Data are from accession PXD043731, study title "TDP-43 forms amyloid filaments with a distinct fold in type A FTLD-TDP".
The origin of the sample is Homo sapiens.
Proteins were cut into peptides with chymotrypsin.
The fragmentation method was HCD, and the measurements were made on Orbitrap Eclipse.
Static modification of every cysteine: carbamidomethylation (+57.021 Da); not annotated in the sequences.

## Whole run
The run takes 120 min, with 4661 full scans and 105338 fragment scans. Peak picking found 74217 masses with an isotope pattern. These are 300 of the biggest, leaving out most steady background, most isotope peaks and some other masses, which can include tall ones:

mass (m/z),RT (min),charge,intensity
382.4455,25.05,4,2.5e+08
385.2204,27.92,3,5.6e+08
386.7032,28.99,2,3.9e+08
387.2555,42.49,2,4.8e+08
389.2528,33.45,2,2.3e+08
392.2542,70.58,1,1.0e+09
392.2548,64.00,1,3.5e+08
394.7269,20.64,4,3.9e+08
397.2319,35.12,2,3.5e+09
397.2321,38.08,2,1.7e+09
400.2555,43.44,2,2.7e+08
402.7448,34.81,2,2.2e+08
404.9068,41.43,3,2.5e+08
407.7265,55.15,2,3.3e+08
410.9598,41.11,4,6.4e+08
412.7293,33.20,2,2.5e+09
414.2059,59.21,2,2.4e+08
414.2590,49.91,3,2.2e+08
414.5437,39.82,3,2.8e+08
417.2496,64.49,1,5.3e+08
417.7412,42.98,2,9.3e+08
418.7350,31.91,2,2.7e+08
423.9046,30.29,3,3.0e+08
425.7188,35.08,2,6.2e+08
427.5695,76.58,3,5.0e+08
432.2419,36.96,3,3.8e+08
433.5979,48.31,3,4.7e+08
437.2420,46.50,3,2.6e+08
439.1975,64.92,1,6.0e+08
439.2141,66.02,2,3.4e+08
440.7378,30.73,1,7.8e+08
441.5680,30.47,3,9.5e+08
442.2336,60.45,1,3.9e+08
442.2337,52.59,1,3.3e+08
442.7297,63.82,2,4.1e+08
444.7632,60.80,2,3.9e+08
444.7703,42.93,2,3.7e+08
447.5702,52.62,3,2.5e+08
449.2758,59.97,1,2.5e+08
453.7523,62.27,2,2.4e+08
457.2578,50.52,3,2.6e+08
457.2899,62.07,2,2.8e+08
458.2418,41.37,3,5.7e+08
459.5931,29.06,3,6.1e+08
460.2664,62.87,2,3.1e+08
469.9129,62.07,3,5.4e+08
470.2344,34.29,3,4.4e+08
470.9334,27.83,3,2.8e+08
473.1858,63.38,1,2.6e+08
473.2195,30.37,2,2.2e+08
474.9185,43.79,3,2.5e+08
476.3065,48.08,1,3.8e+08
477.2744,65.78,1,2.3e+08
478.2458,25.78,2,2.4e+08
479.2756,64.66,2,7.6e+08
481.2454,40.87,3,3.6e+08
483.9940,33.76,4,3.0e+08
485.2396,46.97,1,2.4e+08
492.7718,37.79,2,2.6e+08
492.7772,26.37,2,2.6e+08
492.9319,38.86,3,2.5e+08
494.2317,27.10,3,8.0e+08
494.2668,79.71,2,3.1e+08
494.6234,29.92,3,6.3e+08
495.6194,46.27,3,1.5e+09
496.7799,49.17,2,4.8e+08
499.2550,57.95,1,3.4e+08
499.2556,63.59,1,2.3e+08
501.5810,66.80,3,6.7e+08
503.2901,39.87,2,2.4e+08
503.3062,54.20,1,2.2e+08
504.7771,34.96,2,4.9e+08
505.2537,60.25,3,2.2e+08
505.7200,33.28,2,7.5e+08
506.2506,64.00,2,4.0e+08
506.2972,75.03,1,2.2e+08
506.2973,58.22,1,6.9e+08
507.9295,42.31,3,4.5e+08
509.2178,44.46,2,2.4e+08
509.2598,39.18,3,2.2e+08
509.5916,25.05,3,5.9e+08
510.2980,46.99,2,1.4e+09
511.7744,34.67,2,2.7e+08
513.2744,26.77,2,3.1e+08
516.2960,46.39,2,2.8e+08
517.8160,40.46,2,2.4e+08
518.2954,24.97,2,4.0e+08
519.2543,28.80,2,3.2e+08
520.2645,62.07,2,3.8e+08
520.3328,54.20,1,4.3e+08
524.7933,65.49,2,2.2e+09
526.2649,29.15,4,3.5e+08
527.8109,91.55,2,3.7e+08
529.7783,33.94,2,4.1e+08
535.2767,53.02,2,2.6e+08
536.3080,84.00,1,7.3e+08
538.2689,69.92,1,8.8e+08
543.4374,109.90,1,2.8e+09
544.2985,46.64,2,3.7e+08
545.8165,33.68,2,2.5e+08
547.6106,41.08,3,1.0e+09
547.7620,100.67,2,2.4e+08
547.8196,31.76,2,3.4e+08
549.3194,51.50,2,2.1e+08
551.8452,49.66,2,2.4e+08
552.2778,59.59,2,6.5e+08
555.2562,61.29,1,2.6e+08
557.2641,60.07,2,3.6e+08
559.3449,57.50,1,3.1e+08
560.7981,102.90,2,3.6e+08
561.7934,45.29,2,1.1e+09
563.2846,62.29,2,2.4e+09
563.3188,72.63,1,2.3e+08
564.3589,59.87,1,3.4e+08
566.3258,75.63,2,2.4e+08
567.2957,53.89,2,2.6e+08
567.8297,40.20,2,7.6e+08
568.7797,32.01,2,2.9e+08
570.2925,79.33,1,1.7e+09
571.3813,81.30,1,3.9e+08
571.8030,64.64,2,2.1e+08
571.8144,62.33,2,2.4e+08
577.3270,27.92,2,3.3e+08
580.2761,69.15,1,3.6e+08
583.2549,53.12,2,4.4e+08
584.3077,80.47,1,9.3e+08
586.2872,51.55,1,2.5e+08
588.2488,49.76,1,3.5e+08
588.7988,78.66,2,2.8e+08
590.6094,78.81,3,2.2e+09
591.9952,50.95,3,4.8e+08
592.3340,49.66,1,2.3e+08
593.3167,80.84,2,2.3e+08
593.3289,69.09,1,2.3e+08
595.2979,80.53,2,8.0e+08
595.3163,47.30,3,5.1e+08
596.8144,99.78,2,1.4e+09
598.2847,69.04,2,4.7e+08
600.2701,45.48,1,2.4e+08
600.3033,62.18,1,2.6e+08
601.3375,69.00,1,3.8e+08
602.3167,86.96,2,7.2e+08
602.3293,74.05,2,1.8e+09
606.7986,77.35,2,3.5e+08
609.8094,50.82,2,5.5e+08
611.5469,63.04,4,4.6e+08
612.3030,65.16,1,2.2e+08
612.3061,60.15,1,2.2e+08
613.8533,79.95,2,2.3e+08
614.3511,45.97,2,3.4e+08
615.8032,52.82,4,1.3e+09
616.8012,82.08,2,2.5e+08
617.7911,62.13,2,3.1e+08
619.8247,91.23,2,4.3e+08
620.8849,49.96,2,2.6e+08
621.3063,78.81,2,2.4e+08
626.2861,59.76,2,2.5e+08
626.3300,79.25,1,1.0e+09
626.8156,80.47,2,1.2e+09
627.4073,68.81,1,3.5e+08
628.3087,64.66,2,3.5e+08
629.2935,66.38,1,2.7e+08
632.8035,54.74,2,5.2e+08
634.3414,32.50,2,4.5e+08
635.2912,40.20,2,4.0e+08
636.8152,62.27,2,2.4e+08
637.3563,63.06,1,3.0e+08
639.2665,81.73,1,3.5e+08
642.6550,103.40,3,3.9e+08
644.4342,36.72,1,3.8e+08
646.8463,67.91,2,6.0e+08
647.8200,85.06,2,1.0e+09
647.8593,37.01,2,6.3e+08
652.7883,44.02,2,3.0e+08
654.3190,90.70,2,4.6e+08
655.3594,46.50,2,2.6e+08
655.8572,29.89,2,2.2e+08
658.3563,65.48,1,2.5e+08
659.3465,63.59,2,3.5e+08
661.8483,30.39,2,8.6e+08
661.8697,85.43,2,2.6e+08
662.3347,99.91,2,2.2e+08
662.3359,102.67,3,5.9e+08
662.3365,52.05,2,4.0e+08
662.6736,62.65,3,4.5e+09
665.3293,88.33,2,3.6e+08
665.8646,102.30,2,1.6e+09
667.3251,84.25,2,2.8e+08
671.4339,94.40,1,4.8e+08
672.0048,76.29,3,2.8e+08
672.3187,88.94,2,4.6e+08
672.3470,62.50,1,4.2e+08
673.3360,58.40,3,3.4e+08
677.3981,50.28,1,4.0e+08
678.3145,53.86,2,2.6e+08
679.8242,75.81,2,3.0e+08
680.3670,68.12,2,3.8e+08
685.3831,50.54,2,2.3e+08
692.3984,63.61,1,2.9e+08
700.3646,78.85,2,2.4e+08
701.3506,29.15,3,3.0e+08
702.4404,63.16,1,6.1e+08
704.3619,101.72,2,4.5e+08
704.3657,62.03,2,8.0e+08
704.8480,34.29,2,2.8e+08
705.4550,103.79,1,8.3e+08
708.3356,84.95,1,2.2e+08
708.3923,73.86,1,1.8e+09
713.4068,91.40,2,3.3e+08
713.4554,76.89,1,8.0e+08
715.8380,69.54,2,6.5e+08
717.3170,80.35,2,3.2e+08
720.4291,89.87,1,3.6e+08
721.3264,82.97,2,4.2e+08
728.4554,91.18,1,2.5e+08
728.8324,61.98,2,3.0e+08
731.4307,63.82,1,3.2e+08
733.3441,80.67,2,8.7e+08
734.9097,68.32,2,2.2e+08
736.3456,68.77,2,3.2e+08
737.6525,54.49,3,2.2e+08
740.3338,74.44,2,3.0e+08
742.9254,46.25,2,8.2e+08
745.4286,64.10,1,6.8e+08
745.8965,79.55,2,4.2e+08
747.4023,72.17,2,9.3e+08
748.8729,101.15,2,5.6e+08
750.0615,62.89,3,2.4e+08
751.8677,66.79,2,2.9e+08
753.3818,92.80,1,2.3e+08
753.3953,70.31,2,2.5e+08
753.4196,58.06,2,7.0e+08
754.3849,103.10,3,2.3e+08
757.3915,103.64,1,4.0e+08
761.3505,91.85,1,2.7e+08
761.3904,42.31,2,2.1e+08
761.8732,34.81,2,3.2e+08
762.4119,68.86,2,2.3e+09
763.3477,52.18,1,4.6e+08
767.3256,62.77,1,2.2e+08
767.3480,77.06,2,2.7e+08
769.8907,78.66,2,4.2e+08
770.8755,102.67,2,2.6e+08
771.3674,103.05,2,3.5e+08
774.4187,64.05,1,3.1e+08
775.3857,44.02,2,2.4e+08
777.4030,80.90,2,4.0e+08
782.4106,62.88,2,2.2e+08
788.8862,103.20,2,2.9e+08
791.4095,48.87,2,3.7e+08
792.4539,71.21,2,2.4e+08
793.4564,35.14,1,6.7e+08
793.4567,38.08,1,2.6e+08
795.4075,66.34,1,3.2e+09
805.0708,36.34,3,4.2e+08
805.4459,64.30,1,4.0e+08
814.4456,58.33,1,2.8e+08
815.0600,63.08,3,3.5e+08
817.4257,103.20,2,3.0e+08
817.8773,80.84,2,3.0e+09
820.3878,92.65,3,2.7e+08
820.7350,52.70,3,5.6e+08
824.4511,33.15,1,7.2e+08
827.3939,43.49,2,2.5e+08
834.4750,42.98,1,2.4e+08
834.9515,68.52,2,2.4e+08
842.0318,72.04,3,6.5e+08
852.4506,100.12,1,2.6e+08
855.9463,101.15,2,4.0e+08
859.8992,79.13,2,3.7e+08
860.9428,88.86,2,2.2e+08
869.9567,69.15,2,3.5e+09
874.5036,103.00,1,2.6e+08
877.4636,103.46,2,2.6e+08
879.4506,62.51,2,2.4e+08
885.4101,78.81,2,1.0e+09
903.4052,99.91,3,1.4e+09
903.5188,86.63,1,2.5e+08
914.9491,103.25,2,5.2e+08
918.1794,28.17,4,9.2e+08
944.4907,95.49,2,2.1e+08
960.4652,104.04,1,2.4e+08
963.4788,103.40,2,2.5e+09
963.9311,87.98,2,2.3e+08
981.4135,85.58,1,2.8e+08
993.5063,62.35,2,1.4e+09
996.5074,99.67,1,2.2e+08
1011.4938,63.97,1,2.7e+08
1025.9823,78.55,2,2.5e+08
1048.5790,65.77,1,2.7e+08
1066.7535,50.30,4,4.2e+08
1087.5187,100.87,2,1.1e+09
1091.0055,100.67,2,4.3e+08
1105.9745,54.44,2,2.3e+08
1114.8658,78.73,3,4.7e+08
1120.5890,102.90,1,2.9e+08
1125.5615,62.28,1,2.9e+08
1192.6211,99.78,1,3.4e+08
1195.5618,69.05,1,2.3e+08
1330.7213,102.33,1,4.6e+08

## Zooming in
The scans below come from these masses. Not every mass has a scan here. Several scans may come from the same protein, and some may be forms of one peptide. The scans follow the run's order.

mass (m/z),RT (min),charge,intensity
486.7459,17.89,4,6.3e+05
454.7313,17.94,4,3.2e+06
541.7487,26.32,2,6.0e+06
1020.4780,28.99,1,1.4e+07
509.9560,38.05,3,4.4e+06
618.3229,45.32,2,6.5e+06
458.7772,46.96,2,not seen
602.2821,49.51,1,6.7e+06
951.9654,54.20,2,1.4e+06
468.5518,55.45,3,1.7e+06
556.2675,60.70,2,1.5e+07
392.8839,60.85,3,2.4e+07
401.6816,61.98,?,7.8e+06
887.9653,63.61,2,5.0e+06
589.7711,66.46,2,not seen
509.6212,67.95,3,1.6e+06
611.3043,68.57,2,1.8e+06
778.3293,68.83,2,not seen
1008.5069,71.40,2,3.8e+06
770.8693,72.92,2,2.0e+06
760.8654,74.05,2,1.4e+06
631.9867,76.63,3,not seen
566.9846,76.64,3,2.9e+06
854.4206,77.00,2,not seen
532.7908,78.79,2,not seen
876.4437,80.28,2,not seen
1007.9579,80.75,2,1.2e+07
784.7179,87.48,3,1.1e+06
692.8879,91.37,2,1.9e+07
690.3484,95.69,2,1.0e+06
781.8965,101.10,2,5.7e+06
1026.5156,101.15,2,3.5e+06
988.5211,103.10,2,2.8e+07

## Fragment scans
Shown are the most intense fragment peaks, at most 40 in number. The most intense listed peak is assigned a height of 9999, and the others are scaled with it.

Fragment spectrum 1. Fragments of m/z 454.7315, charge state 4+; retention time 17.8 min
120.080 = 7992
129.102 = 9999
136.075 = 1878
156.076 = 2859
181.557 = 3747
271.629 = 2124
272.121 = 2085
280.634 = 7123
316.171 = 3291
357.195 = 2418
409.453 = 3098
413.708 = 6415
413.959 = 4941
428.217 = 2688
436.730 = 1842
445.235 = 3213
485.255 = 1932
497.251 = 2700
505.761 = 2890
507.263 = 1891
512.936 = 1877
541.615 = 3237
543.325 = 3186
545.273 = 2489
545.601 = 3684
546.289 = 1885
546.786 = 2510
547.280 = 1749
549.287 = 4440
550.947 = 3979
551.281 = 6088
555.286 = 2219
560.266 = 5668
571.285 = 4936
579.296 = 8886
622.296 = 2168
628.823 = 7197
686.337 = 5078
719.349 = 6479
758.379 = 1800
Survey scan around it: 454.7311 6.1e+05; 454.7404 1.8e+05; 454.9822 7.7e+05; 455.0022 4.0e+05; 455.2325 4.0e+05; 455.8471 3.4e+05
Candidate: CRKDVGRPQPGRENF (high, 99%)
From: Transgelin-2 (TAGLN2, P37802)
Explained peaks:
ion	m/z
y5	622.296
y6	719.349
y10(2+)	579.296
y12(2+)	686.337
b3	445.235
b4	560.266
b4(2+)	280.634
b7(2+)	436.730
b8(2+)	485.255
b9(2+)	549.287
b13(3+)	512.936
b14(3+)	550.947
b4-18(2+)	271.629
b4-17(2+)	272.121
b7-17(2+)	428.217
immonium F	120.080
b14(3+)+i	551.281

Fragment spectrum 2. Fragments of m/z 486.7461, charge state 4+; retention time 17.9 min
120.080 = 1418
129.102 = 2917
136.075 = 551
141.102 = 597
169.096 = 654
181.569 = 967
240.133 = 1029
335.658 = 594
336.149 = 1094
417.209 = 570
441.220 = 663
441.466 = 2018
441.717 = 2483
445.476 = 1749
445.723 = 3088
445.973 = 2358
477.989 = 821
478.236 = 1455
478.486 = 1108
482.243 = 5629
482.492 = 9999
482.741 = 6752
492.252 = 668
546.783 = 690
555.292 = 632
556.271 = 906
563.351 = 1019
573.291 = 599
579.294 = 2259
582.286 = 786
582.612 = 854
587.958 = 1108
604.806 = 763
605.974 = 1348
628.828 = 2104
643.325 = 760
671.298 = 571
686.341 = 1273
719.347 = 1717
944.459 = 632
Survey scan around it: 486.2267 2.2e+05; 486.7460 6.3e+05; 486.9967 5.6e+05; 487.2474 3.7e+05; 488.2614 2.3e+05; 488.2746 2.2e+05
Against scan 1, this peptide measures about 128.06 Da heavier. Recurring here: scan 1's y6, y10(2+) and y12(2+). Shifted by that mass: that scan's b3 to 573.291 (b4 here).
Candidate: QCRKDVGRPQPGRENF (fairly high, 90%)
From: Transgelin-2 (TAGLN2, P37802)
Explained peaks:
ion	m/z
y6	719.347
y8	944.459
y10(2+)	579.294
y11(2+)	628.828
y12(2+)	686.341
y15(3+)	605.974
b4	573.291
b4-17	556.271
b5-17	671.298
b5-18(2+)	335.658
b5-17(2+)	336.149
b10-17(2+)	604.806
p-18(4+)	482.243
p-17(4+)	482.492
immonium F	120.080
p-17(4+)+i	482.741

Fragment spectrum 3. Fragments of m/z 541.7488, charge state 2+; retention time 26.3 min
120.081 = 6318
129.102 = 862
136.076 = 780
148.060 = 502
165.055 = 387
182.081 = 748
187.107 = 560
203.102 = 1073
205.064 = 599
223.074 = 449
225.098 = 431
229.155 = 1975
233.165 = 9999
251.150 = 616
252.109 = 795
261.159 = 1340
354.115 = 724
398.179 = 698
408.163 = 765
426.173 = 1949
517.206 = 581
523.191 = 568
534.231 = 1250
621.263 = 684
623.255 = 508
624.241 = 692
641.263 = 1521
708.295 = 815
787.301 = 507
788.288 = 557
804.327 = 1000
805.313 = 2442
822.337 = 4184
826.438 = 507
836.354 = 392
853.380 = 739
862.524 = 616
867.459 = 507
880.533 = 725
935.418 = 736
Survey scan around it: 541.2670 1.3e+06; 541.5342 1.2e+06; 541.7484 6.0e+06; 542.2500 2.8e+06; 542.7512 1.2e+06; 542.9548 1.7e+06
Candidate: FINSSHNTY (high, 99%)
From: 1-phosphatidylinositol 4,5-bisphosphate phosphodiesterase beta-1 (PLCB1, Q9NQ66) (or a close relative)
Explained peaks:
ion	m/z
y1	182.081
y4	534.231
y5	621.263
y6	708.295
y7	822.337
y8	935.418
b2	261.159
y4-17	517.206
y7-18	804.327
y7-17	805.313
a2	233.165
int SH	225.098
int HN	252.109
int NSSH	426.173
immonium F	120.081
immonium Y	136.076

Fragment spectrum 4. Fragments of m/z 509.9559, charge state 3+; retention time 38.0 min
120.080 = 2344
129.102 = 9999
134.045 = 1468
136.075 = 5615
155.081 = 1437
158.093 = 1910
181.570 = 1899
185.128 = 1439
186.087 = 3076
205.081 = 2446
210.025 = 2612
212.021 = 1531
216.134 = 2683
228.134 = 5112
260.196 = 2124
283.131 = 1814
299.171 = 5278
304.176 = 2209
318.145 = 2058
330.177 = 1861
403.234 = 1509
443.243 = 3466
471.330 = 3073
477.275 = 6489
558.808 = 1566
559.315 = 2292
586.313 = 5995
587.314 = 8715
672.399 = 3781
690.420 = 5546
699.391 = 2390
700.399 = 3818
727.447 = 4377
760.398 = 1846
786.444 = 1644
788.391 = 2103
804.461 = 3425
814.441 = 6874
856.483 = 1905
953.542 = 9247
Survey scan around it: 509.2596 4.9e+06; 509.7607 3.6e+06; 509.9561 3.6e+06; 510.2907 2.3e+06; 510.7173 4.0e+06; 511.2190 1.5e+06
Candidate: INALYPEGQAPVKK (high, 99%)
From: Transgelin-2 (TAGLN2, P37802)
Explained peaks:
ion	m/z
y4	471.330
y7	727.447
y8	856.483
y9	953.542
y9(2+)	477.275
y10(2+)	558.808
b2	228.134
b3	299.171
y1-18	129.102
immonium Y	136.075

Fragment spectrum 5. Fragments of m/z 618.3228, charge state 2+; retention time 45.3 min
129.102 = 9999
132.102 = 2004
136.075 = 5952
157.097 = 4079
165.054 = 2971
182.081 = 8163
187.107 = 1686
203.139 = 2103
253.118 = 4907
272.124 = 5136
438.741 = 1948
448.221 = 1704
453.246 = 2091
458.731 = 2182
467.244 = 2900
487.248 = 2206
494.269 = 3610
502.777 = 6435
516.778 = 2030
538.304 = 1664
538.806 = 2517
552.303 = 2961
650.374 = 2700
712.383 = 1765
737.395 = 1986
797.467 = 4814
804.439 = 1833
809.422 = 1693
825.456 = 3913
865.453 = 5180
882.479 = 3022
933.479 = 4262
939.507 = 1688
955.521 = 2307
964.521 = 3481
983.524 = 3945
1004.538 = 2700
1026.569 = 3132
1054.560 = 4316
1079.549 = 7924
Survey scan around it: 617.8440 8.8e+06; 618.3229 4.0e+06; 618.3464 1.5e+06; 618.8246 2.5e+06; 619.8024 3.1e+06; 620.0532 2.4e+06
Candidate: GVDVQRGIGTAY (high, 99%)
From: Serine/threonine-protein kinase MRCK beta (CDC42BPB, Q9Y5S2)
Explained peaks:
ion	m/z
y1	182.081
y2	253.118
y7	737.395
y8	865.453
y9	964.521
y10	1079.549
b2	157.097
b3	272.124
b8	825.456
b9	882.479
b10	983.524
b11	1054.560
a2	129.102
a8	797.467
a11	1026.569
immonium Y	136.075

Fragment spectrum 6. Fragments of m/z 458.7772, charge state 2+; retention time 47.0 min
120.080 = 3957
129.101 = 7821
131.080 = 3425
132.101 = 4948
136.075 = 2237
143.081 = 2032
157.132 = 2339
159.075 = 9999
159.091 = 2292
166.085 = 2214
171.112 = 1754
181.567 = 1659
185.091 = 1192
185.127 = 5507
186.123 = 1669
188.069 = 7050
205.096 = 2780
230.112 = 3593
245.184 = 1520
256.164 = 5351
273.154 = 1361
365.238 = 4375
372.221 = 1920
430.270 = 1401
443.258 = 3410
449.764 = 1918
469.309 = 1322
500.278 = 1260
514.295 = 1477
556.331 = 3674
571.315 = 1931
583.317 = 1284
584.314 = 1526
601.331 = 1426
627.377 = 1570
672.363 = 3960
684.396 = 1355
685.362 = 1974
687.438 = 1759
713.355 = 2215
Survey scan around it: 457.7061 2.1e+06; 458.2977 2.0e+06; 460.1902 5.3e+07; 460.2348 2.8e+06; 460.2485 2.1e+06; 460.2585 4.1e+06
Candidate: TGASGKVALL (medium, 70%); alternatively GTKNVTALL (very low, 30%)
More than one peptide fits the precursor and some of the fragments.
From: Thiol S-methyltransferase TMT1B (TMT1B, Q6UX53), if the peptide is right
Explained peaks, assuming the first:
ion	m/z
y1	132.101
y2	245.184
y7	687.438
b2	159.075
b3	230.112
b7	601.331
b8	672.363
b7-18	583.317
a2	131.080
p-18(2+)	449.764
int SGK	273.154
int SGKV	372.221

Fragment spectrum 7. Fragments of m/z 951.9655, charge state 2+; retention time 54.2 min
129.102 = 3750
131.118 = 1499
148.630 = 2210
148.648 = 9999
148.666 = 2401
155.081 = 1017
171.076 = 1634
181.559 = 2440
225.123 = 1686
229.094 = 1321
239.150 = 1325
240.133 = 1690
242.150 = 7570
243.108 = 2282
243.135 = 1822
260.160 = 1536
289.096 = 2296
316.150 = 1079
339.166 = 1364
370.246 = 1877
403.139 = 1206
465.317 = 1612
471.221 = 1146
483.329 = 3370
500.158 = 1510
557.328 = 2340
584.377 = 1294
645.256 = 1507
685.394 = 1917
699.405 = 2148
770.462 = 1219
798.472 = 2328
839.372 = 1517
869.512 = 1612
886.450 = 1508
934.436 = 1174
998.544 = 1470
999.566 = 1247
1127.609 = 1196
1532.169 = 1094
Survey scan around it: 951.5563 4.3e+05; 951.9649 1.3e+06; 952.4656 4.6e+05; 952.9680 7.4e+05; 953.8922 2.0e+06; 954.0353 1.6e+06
Candidate: IQKLTDVAEECQNNQL (high, 99%)
From: 1-phosphatidylinositol 4,5-bisphosphate phosphodiesterase beta-1 (PLCB1, Q9NQ66)
Explained peaks:
ion	m/z
y2	260.160
b2	242.150
b3	370.246
b4	483.329
b5	584.377
b6	699.405
b7	798.472
b8	869.512
b9	998.544
y2-17	243.135
y4-17	471.221
b2-17	225.123
b4-18	465.317
int TDV	316.150
int CQN	403.139

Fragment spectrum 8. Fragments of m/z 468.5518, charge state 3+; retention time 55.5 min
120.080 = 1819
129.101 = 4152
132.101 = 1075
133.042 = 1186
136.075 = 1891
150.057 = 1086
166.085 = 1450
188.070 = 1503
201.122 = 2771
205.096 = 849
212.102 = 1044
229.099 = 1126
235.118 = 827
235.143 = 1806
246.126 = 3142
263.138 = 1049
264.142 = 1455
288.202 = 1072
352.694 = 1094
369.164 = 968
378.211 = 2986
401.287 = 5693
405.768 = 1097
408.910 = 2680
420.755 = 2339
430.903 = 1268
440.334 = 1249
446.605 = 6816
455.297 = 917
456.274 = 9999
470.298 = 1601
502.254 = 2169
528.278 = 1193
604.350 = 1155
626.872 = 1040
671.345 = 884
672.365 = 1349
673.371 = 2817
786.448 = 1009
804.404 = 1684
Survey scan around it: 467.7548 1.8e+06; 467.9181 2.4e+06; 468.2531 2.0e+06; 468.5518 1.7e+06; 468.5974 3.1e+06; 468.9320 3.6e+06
Candidate: CLDPNPHFEKF (low, 40%)
From: Thiol S-methyltransferase TMT1B (TMT1B, Q6UX53), if the peptide is right
Explained peaks:
ion	m/z
y1	166.085
y6	804.404
a1	133.042
a2	246.126
immonium F	120.080

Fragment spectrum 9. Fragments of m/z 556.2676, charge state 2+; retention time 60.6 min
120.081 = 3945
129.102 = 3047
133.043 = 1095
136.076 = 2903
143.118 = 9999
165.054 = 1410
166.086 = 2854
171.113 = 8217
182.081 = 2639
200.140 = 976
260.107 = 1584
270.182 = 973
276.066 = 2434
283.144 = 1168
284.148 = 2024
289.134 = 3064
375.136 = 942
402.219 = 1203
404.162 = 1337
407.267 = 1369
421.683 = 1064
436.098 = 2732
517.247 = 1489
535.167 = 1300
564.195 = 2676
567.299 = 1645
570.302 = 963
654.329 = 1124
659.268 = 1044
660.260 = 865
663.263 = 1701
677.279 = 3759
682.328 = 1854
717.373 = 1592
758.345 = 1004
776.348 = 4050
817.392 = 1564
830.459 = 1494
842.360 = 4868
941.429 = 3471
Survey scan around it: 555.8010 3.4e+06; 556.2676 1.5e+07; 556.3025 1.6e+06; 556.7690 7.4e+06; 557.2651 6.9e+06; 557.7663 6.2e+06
Candidate: AVVCDCKLF (high, 99%)
From: Serine/threonine-protein kinase MRCK beta (CDC42BPB, Q9Y5S2)
Explained peaks:
ion	m/z
y1	166.086
y3	407.267
y4	567.299
y4(2+)	284.148
y5	682.328
y6	842.360
y6(2+)	421.683
y7	941.429
b2	171.113
b3	270.182
a2	143.118
int VC	260.107
int CD	276.066
int CK	289.134
int VCD	375.136
int CKL	402.219
int DCK	404.162
int CDC	436.098
int DCKL	517.247
int VCDC	535.167
int CDCK	564.195
immonium F	120.081
immonium C(cam)	133.043

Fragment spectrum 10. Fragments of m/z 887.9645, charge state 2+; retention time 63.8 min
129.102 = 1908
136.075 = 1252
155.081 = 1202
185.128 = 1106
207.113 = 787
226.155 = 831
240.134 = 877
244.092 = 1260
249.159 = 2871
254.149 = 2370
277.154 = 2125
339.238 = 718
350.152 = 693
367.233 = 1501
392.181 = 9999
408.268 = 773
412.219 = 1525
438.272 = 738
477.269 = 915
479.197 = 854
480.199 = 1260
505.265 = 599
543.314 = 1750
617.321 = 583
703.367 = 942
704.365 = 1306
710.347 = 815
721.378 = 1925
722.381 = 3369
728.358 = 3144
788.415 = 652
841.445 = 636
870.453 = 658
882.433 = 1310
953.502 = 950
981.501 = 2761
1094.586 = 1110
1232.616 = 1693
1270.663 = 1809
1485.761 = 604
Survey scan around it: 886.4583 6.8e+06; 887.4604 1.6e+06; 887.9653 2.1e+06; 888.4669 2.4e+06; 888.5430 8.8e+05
Candidate: LYDLPEGKSTQPGVIAS (fairly high, 90%)
From: Serine/threonine-protein kinase MRCK beta (CDC42BPB, Q9Y5S2)
Explained peaks:
ion	m/z
y6	543.314
y13	1270.663
b2	277.154
b3	392.181
b4	505.265
b11	1232.616
b14	1485.761
y9-18	841.445
a2	249.159
a4	477.269
int PGV	254.149
int PGVI	367.233
int PEGK	412.219
int PGVIA	438.272
immonium Y	136.075

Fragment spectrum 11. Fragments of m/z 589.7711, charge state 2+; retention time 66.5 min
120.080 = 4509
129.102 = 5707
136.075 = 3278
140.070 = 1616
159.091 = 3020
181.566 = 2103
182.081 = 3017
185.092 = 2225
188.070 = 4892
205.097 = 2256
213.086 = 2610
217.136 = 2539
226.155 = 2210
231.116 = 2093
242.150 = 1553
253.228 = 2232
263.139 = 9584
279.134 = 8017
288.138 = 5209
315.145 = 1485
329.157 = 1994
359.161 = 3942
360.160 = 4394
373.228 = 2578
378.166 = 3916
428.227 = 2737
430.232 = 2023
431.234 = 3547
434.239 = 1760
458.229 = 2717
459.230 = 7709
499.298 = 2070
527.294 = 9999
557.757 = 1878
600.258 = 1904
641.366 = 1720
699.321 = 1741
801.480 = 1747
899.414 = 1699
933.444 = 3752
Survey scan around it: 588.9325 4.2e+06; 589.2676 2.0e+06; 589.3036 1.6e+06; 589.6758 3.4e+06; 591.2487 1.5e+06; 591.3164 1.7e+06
Candidate: FWEHVAEPY at M+1 (high, 98%)
From: Thiol S-methyltransferase TMT1B (TMT1B, Q6UX53)
Explained peaks:
ion	m/z
y1	182.081
y2	279.134
b4	600.258
b5	699.321
b7	899.414
immonium F	120.080
immonium Y	136.075
immonium W	159.091

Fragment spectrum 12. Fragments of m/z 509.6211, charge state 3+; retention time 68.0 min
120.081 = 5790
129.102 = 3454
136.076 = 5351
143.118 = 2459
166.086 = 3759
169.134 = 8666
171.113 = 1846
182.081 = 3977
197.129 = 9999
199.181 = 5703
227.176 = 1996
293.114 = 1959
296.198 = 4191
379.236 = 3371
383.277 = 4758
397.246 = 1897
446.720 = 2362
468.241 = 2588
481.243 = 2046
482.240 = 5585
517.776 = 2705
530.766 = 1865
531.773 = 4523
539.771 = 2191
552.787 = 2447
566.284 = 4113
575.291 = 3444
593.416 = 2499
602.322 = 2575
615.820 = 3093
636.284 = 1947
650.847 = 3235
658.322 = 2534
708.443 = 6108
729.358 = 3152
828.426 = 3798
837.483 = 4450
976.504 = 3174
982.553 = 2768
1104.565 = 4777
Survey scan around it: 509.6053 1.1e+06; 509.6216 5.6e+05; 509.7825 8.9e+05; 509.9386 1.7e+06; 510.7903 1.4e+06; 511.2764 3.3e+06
Candidate: ILPVQAIRPGYHY (high, 99%)
From: 1-phosphatidylinositol 4,5-bisphosphate phosphodiesterase beta-1 (PLCB1, Q9NQ66)
Explained peaks:
ion	m/z
y1	182.081
y5	636.284
y8	976.504
y9	1104.565
y9(2+)	552.787
y10(2+)	602.322
y11(2+)	650.847
b2	227.176
a2	199.181
immonium Y	136.076

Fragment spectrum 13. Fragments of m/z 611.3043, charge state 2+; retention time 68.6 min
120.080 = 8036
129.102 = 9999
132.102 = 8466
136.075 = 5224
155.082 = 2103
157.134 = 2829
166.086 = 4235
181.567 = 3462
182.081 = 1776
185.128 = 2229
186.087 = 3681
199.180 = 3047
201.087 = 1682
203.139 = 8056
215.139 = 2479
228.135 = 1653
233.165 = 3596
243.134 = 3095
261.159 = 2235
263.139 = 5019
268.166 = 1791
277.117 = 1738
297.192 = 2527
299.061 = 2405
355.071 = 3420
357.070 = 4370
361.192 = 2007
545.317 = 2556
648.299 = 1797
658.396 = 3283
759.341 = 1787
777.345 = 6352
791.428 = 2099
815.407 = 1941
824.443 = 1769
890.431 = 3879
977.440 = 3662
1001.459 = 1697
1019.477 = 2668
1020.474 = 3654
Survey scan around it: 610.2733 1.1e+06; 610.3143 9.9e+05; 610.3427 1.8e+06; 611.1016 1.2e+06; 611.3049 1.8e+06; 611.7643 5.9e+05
Candidate: ASKMTEELEAL (high, 99%)
From: Serine/threonine-protein kinase MRCK beta (CDC42BPB, Q9Y5S2) (or a close relative)
Explained peaks:
ion	m/z
y1	132.102
y2	203.139
b6	648.299
b7	777.345
b8	890.431
b9	1019.477
y2-18	185.128
b7-18	759.341
b9-18	1001.459
int KMT	361.192

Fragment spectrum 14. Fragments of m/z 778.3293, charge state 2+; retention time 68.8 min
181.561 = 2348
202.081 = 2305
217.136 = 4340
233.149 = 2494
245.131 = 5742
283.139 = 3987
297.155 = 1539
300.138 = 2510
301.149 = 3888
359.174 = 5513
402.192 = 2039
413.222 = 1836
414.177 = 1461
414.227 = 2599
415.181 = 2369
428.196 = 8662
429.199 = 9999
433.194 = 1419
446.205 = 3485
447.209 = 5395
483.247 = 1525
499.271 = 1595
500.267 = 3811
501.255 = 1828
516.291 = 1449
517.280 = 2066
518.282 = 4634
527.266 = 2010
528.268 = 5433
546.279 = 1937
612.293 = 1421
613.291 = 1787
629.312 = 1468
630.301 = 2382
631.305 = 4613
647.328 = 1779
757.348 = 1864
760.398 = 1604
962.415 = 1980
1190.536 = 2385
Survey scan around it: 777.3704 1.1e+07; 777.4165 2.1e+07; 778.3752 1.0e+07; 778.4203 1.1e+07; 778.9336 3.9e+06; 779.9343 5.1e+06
Candidate: not identified

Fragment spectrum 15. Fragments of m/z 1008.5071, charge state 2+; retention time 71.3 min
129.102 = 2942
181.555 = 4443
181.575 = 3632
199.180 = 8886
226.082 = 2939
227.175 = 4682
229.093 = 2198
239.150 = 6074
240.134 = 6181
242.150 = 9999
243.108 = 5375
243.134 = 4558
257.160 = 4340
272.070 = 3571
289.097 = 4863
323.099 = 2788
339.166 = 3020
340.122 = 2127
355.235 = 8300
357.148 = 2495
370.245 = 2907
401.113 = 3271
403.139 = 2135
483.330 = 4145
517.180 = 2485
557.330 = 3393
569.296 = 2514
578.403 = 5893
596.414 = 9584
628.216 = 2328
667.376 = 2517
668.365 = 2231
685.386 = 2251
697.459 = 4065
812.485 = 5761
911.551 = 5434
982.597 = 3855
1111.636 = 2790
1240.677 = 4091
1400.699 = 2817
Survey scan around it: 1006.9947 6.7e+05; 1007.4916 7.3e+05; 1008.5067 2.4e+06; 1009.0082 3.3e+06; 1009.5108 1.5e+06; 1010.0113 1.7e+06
Against scan 7, this peptide measures about 113.08 Da heavier. Moved by the same mass: that scan's b2 to 355.235 (b3 here), b3 to 483.330 (b4 here), b4 to 596.414 (b5 here), b5 to 697.459 (b6 here), b6 to 812.485 (b7 here).
Candidate: LIQKLTDVAEECQNNQL (high, 99%)
From: 1-phosphatidylinositol 4,5-bisphosphate phosphodiesterase beta-1 (PLCB1, Q9NQ66)
Explained peaks:
ion	m/z
b2	227.175
b3	355.235
b4	483.330
b5	596.414
b6	697.459
b7	812.485
b8	911.551
b9	982.597
b10	1111.636
b11	1240.677
b12	1400.699
y2-18	242.150
y2-17	243.134
b5-18	578.403
a2	199.180
int NN	229.093
int QN	243.108
int QK	257.160
int CQ	289.097
int QNN	357.148
int IQK	370.245
int CQN	403.139
int CQNN	517.180

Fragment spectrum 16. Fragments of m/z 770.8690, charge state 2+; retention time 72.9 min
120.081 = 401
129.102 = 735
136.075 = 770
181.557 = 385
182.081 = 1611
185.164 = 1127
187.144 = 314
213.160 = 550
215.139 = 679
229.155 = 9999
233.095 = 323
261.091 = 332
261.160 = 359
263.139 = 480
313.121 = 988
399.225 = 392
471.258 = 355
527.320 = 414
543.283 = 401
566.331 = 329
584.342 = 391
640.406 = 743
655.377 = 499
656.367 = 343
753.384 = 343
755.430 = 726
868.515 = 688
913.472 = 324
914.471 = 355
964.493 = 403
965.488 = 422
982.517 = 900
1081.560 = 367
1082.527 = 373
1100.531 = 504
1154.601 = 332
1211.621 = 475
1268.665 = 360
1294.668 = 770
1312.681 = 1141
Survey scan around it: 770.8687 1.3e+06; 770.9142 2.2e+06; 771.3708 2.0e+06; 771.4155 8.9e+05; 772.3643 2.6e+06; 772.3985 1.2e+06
Candidate: LTAGQLAGNSSVEMY (high, 99%)
From: 1-phosphatidylinositol 4,5-bisphosphate phosphodiesterase beta-1 (PLCB1, Q9NQ66)
Explained peaks:
ion	m/z
y1	182.081
y2	313.121
b2	215.139
b5	471.258
b6	584.342
b7	655.377
b10	913.472
b6-18	566.331
b12-18	1081.560
a2	187.144
immonium Y	136.075
b10+i	914.471

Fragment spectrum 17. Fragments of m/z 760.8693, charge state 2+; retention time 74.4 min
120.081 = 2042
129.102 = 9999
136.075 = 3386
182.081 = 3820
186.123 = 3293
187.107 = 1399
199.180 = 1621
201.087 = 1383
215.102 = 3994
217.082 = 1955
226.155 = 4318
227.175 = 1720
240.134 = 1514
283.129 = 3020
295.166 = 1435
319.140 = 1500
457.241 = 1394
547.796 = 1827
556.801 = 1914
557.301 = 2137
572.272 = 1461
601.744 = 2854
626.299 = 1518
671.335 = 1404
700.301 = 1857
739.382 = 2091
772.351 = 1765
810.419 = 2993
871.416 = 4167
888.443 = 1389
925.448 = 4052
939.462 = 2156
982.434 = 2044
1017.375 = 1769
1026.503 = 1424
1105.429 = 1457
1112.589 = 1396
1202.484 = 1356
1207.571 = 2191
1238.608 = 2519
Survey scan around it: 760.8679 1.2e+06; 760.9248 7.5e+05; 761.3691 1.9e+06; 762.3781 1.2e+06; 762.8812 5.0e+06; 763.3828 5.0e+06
Candidate: VDVPKPGMDLADTY (fairly high, 90%)
From: Calcium-dependent secretion activator 2 (CADPS2, Q86UW7)
Explained peaks:
ion	m/z
y1	182.081
y2	283.129
y11	1207.571
b2	215.102
b9	939.462
b12	1238.608
a2	187.107
int PKPGMD	626.299
immonium Y	136.075

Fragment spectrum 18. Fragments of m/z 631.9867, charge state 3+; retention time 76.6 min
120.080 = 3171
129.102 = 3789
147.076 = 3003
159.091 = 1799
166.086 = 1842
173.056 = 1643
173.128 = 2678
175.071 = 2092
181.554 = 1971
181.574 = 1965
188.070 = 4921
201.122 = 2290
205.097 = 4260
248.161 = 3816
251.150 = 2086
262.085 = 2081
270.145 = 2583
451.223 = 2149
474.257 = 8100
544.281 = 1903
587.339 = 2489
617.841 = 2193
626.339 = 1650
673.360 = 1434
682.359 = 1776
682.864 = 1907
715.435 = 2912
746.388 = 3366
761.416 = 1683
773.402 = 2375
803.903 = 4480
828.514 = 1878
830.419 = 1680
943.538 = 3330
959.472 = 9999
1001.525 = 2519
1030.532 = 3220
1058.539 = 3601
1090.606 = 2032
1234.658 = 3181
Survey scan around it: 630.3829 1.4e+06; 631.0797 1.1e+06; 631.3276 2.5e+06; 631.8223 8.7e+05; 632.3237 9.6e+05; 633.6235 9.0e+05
Candidate: SSLDGAEGSFDIKLPETK (high, 99%)
From: Serine/threonine-protein kinase MRCK beta (CDC42BPB, Q9Y5S2)
Explained peaks:
ion	m/z
y2	248.161
y4	474.257
y5	587.339
y6	715.435
y7	828.514
y8	943.538
y9	1090.606
y11	1234.658
y11(2+)	617.841
y12(2+)	682.359
y14(2+)	746.388
y15(2+)	803.903
b2	175.071
y1-18	129.102
y12-18(2+)	673.360
b3-18	270.145
a2	147.076
int DG	173.056
int SL-28	173.128
int SL	201.122
immonium F	120.080
y12(2+)+i	682.864

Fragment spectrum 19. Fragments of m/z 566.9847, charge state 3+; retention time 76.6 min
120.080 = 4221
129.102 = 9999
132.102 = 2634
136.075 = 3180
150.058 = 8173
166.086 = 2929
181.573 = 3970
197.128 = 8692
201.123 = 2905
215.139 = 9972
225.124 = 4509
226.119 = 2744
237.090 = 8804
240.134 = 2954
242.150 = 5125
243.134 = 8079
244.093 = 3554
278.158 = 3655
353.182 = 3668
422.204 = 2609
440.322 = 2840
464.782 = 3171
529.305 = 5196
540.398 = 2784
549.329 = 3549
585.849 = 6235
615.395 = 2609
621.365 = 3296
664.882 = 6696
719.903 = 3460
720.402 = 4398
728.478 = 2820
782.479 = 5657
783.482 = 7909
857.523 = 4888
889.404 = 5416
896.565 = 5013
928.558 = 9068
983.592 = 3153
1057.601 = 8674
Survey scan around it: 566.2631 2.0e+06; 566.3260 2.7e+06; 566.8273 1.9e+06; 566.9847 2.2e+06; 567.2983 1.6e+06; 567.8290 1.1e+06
Candidate: ELQSALEAEIRAKQL (high, 99%)
From: Serine/threonine-protein kinase MRCK beta (CDC42BPB, Q9Y5S2)
Explained peaks:
ion	m/z
y1	132.102
y5	615.395
y6	728.478
y7	857.523
y8	928.558
y8(2+)	464.782
y9	1057.601
y9(2+)	529.305
y10(2+)	585.849
y11(2+)	621.365
y12(2+)	664.882
b2	243.134
b13(2+)	720.402
y2-18	242.150
y13-18(2+)	719.903
b2-18	225.124
b3-18	353.182
a2	215.139

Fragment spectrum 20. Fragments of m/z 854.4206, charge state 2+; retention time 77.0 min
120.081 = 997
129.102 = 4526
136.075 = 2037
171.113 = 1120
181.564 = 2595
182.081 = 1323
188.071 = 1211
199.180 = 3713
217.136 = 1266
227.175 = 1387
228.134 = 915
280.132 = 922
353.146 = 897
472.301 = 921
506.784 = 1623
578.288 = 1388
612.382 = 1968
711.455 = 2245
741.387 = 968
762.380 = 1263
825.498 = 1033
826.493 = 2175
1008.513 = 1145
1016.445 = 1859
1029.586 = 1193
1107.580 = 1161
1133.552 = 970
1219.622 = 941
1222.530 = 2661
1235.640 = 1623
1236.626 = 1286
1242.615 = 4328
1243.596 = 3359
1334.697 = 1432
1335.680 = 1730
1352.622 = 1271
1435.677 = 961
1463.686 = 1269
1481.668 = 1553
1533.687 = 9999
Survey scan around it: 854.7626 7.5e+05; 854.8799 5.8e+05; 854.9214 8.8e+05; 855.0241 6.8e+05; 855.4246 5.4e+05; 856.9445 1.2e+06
Candidate: LIEDQFRGPADINGY (fairly high, 90%)
From: Inactive phospholipase C-like protein 1 (PLCL1, Q15111)
Explained peaks:
ion	m/z
y1	182.081
y3	353.146
y12	1352.622
y13	1481.668
b2	227.175
b11	1242.615
a2	199.180
immonium F	120.081
immonium Y	136.075

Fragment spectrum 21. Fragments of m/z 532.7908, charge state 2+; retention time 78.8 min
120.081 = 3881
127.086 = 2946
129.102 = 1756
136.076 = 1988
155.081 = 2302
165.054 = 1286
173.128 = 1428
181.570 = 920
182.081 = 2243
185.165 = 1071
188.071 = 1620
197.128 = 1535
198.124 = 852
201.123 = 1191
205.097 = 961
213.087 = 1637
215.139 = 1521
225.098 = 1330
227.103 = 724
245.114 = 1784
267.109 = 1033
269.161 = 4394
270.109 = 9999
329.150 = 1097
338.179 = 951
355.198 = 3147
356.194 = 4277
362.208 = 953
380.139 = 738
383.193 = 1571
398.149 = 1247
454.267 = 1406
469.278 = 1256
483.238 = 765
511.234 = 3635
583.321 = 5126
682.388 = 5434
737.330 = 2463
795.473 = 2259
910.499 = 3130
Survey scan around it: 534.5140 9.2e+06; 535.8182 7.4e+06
Candidate: GPDLVNISHL (high, 99%)
From: 1-phosphatidylinositol 4,5-bisphosphate phosphodiesterase beta-1 (PLCB1, Q9NQ66)
Explained peaks:
ion	m/z
y2	269.161
y3	356.194
y4	469.278
y5	583.321
y6	682.388
y7	795.473
y8	910.499
b2	155.081
b3	270.109
b4	383.193
y3-18	338.179
a2	127.086
a4	355.198
int IS-28	173.128
int IS	201.123
int PD	213.087
int SH	225.098

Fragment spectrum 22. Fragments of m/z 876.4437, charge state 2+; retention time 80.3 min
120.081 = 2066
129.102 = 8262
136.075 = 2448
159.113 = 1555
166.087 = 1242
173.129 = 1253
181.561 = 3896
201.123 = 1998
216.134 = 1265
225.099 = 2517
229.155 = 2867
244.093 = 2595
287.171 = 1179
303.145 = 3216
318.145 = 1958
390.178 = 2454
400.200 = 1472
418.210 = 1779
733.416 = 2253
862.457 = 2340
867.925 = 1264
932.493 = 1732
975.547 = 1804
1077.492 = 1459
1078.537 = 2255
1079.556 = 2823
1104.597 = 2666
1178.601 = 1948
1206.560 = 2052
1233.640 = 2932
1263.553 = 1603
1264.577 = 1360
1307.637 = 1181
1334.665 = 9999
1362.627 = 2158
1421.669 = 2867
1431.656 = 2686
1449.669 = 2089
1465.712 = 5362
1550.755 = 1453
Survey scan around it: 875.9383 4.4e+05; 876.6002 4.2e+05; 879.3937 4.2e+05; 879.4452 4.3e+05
Candidate: ASKMTEELEALRSSSL (fairly high, 90%)
From: Serine/threonine-protein kinase MRCK beta (CDC42BPB, Q9Y5S2)
Explained peaks:
ion	m/z
y7	733.416
y8	862.457
y9	975.547
y10	1104.597
y11	1233.640
y12	1334.665
y13	1465.712
b3	287.171
b4	418.210
y2-18	201.123
b4-18	400.200
p-17(2+)	867.925

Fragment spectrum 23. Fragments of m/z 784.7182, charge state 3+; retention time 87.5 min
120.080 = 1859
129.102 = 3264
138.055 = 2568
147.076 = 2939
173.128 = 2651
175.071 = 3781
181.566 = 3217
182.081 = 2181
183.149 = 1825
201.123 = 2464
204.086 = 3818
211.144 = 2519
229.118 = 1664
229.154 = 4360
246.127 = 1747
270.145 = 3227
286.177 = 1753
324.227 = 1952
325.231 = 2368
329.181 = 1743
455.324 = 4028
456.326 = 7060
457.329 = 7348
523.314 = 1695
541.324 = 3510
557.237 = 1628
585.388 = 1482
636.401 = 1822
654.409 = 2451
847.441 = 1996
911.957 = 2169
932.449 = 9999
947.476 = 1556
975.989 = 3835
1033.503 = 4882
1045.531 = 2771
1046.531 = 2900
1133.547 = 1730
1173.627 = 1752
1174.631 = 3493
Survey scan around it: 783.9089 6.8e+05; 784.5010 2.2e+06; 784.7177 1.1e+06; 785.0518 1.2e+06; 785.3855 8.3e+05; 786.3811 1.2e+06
Against scan 18, the neutral mass is about 458.19 Da heavier. The peaks in common include scan 18's b2. Moved by the same mass: that scan's y4 to 932.449 (y8 here), y5 to 1045.531 (y9 here), y6 to 1173.627 (y10 here).
Candidate: SSLDGAEGSFDIKLPETKGCQL (low, 60%)
From: Serine/threonine-protein kinase MRCK beta (CDC42BPB, Q9Y5S2), if the peptide is right
Explained peaks:
ion	m/z
y8	932.449
y9	1045.531
y10	1173.627
b2	175.071
b3-18	270.145
a2	147.076
immonium F	120.080
y9+i	1046.531

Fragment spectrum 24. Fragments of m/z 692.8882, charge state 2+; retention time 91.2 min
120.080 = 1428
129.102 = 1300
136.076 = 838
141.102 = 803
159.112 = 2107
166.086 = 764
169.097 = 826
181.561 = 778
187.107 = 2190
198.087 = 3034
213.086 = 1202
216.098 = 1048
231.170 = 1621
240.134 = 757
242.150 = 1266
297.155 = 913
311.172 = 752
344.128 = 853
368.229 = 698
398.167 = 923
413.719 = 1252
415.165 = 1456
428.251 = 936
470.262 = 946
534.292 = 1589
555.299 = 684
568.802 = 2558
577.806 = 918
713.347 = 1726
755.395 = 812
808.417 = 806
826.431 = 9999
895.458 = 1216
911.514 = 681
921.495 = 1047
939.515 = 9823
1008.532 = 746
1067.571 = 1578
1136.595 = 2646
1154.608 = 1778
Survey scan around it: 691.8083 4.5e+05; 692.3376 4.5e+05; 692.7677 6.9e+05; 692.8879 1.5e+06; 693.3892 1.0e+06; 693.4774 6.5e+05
Candidate: APAKTEDLIQSVL (high, 99%)
From: 1-phosphatidylinositol 4,5-bisphosphate phosphodiesterase beta-1 (PLCB1, Q9NQ66)
Explained peaks:
ion	m/z
y2	231.170
b2	169.097
b3	240.134
b4	368.229
b7	713.347
b8	826.431
b8(2+)	413.719
b9	939.515
b9(2+)	470.262
b10	1067.571
b10(2+)	534.292
b11	1154.608
b11(2+)	577.806
y4-18	428.251
b8-18	808.417
b11-18	1136.595
b11-18(2+)	568.802
a2	141.102
a9	911.514
int SV-28	159.112
int SV	187.107
int QS-18	198.087
int QS	216.098
int IQ	242.150

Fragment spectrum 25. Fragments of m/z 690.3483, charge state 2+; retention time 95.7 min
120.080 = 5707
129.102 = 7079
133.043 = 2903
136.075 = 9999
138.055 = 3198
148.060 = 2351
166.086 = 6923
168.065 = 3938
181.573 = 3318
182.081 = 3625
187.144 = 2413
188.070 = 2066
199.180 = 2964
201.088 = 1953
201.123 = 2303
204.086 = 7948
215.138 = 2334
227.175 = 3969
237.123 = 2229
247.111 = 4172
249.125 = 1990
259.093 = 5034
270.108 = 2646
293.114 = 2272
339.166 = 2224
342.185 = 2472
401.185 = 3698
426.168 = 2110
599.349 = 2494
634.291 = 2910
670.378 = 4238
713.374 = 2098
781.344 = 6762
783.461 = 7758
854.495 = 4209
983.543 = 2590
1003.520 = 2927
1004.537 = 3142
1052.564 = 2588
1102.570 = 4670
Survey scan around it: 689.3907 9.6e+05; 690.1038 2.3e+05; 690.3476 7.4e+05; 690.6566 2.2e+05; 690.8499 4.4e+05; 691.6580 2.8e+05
Candidate: KEVIEAIAECAF (high, 99%)
From: 1-phosphatidylinositol 4,5-bisphosphate phosphodiesterase beta-1 (PLCB1, Q9NQ66)
Explained peaks:
ion	m/z
y1	166.086
y2	237.123
y7	781.344
b6	670.378
b7	783.461
b8	854.495
b9	983.543
immonium F	120.080
immonium C(cam)	133.043

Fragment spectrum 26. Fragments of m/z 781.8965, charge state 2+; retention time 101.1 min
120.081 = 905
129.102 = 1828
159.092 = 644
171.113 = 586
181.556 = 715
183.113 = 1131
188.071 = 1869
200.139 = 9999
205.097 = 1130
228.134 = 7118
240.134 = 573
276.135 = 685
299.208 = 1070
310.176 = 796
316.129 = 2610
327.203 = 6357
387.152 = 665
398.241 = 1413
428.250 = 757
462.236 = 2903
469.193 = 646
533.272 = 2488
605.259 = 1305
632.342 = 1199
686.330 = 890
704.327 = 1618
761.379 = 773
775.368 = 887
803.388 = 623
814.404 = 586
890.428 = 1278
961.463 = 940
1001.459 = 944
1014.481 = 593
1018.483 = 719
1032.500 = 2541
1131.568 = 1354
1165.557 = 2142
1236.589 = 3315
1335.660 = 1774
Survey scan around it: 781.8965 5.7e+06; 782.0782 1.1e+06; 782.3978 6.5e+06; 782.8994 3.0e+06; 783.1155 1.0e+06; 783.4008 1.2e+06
Candidate: NLVAFQEEVAKEW (high, 99%)
From: 1-phosphatidylinositol 4,5-bisphosphate phosphodiesterase beta-1 (PLCB1, Q9NQ66)
Explained peaks:
ion	m/z
y1	205.097
y3	462.236
y4	533.272
y5	632.342
y6	761.379
y7	890.428
y8	1018.483
y9	1165.557
y10	1236.589
y11	1335.660
b2	228.134
b3	327.203
b4	398.241
y2-18	316.129
y8-17	1001.459
b3-17	310.176
a2	200.139
a3	299.208
int VA	171.113
int FQ	276.135
int QEE	387.152
int EVAK	428.250
immonium F	120.081
immonium W	159.092

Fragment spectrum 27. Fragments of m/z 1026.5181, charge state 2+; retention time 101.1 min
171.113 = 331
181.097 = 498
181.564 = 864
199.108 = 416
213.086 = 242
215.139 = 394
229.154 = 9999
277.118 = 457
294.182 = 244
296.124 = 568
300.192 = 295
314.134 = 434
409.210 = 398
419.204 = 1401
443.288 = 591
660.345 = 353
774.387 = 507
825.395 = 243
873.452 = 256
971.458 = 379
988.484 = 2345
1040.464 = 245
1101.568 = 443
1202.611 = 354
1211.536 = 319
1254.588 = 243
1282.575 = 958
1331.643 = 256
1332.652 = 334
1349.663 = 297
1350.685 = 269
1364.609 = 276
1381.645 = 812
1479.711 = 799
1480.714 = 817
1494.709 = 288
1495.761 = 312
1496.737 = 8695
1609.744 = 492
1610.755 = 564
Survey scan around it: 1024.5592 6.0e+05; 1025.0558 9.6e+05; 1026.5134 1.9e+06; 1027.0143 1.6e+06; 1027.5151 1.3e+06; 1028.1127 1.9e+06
Candidate: LAELMEHSENGAVIDPTLL (fairly high, 90%)
From: Calcium-dependent secretion activator 2 (CADPS2, Q86UW7)
Explained peaks:
ion	m/z
y4	443.288
b9	1040.464
b11	1211.536
b12	1282.575
b13	1381.645
b14	1494.709
b15	1609.744
b13-17	1364.609
b15+i	1610.755
Likely also present: RFDGALNVDLTEFQTNLV (2+, m/z 1026.52): b3 419.204, b6 660.345, b7 774.387, b8 873.452, b9 988.484, b10 1101.568, b11 1202.611

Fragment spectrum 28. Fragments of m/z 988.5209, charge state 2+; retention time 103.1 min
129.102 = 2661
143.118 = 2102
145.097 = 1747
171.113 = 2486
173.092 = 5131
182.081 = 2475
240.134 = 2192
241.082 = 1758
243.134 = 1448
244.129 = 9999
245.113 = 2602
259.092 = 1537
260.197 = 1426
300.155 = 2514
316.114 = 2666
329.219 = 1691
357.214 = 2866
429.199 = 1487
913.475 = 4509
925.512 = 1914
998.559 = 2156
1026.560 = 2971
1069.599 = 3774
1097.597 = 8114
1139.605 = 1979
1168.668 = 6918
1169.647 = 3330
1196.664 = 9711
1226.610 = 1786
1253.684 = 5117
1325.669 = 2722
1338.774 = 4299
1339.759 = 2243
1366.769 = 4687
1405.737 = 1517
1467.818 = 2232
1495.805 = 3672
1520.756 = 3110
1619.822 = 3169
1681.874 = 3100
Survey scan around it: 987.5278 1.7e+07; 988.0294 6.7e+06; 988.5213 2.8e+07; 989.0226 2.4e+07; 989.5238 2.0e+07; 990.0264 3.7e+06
Candidate: TAAIVDADRIAVGLEEGLY (high, 99%)
From: Serine/threonine-protein kinase MRCK beta (CDC42BPB, Q9Y5S2)
Explained peaks:
ion	m/z
y1	182.081
y13	1405.737
y14	1520.756
y15	1619.822
b2	173.092
b3	244.129
b4	357.214
b9	913.475
b10	1026.560
b11	1097.597
b12	1196.664
b13	1253.684
b14	1366.769
b15	1495.805
b17	1681.874
a2	145.097
a4	329.219
a10	998.559
a11	1069.599
a12	1168.668
a14	1338.774
a15	1467.818
int AV-28	143.118
int AV	171.113
int EE-18	241.082
int LE	243.134
int EE	259.092
int GLE	300.155
int EEG	316.114
int GLEE	429.199

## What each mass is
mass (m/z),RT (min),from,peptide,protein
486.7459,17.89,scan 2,QCRKDVGRPQPGRENF,TAGLN2
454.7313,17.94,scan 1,CRKDVGRPQPGRENF,TAGLN2
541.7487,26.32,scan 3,FINSSHNTY,PLCB1 (or a close relative)
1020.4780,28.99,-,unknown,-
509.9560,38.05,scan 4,INALYPEGQAPVKK,TAGLN2
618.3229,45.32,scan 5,GVDVQRGIGTAY,CDC42BPB
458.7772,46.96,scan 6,TGASGKVALL (uncertain),"TMT1B, if the peptide is right"
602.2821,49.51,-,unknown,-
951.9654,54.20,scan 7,IQKLTDVAEECQNNQL,PLCB1
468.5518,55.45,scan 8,CLDPNPHFEKF (only a guess),"TMT1B, if the peptide is right"
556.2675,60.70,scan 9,AVVCDCKLF,CDC42BPB
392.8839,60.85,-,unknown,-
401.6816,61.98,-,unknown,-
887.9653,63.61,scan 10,LYDLPEGKSTQPGVIAS,CDC42BPB
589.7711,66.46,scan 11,FWEHVAEPY at M+1,TMT1B
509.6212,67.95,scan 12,ILPVQAIRPGYHY,PLCB1
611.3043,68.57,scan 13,ASKMTEELEAL,CDC42BPB (or a close relative)
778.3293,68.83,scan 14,unknown,-
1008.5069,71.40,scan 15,LIQKLTDVAEECQNNQL,PLCB1
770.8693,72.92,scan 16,LTAGQLAGNSSVEMY,PLCB1
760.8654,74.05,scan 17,VDVPKPGMDLADTY,CADPS2
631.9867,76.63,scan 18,SSLDGAEGSFDIKLPETK,CDC42BPB
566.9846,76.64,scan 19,ELQSALEAEIRAKQL,CDC42BPB
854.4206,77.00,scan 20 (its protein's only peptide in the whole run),LIEDQFRGPADINGY,PLCL1 (rests on one peptide)
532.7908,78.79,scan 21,GPDLVNISHL,PLCB1
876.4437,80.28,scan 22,ASKMTEELEALRSSSL,CDC42BPB
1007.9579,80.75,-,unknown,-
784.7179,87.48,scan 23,SSLDGAEGSFDIKLPETKGCQL (uncertain),"CDC42BPB, if the peptide is right"
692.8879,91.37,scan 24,APAKTEDLIQSVL,PLCB1
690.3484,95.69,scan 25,KEVIEAIAECAF,PLCB1
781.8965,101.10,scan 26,NLVAFQEEVAKEW,PLCB1
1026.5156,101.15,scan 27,LAELMEHSENGAVIDPTLL,CADPS2
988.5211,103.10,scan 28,TAAIVDADRIAVGLEEGLY,CDC42BPB

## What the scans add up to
- Scans 1, 2 and 4: 3 peptides of Transgelin-2 (TAGLN2, P37802). These scans cover residues 37-52 and 66-79 of its 199 residues.
- Scans 3, 7, 12, 15, 16, 21, 24, 25 and 26: 9 peptides of 1-phosphatidylinositol 4,5-bisphosphate phosphodiesterase beta-1 (PLCB1, Q9NQ66). These scans cover residues 108-130, 326-349, 389-400, 761-773, 890-902 and 1038-1054 of its 1216 residues. 1 of the peptides could also come from a close relative.
- Scans 5, 9, 10, 13, 18, 19, 22 and 28: 8 peptides of Serine/threonine-protein kinase MRCK beta (CDC42BPB, Q9Y5S2). These scans cover residues 839-854, 878-892, 1087-1098, 1119-1144, 1245-1263 and 1309-1326 of its 1711 residues. 1 of the peptides could also come from a close relative. Scan 23 may belong here too.
- Scans 17 and 27: 2 peptides of Calcium-dependent secretion activator 2 (CADPS2, Q86UW7). These scans cover residues 696-714 and 1165-1178 of its 1296 residues.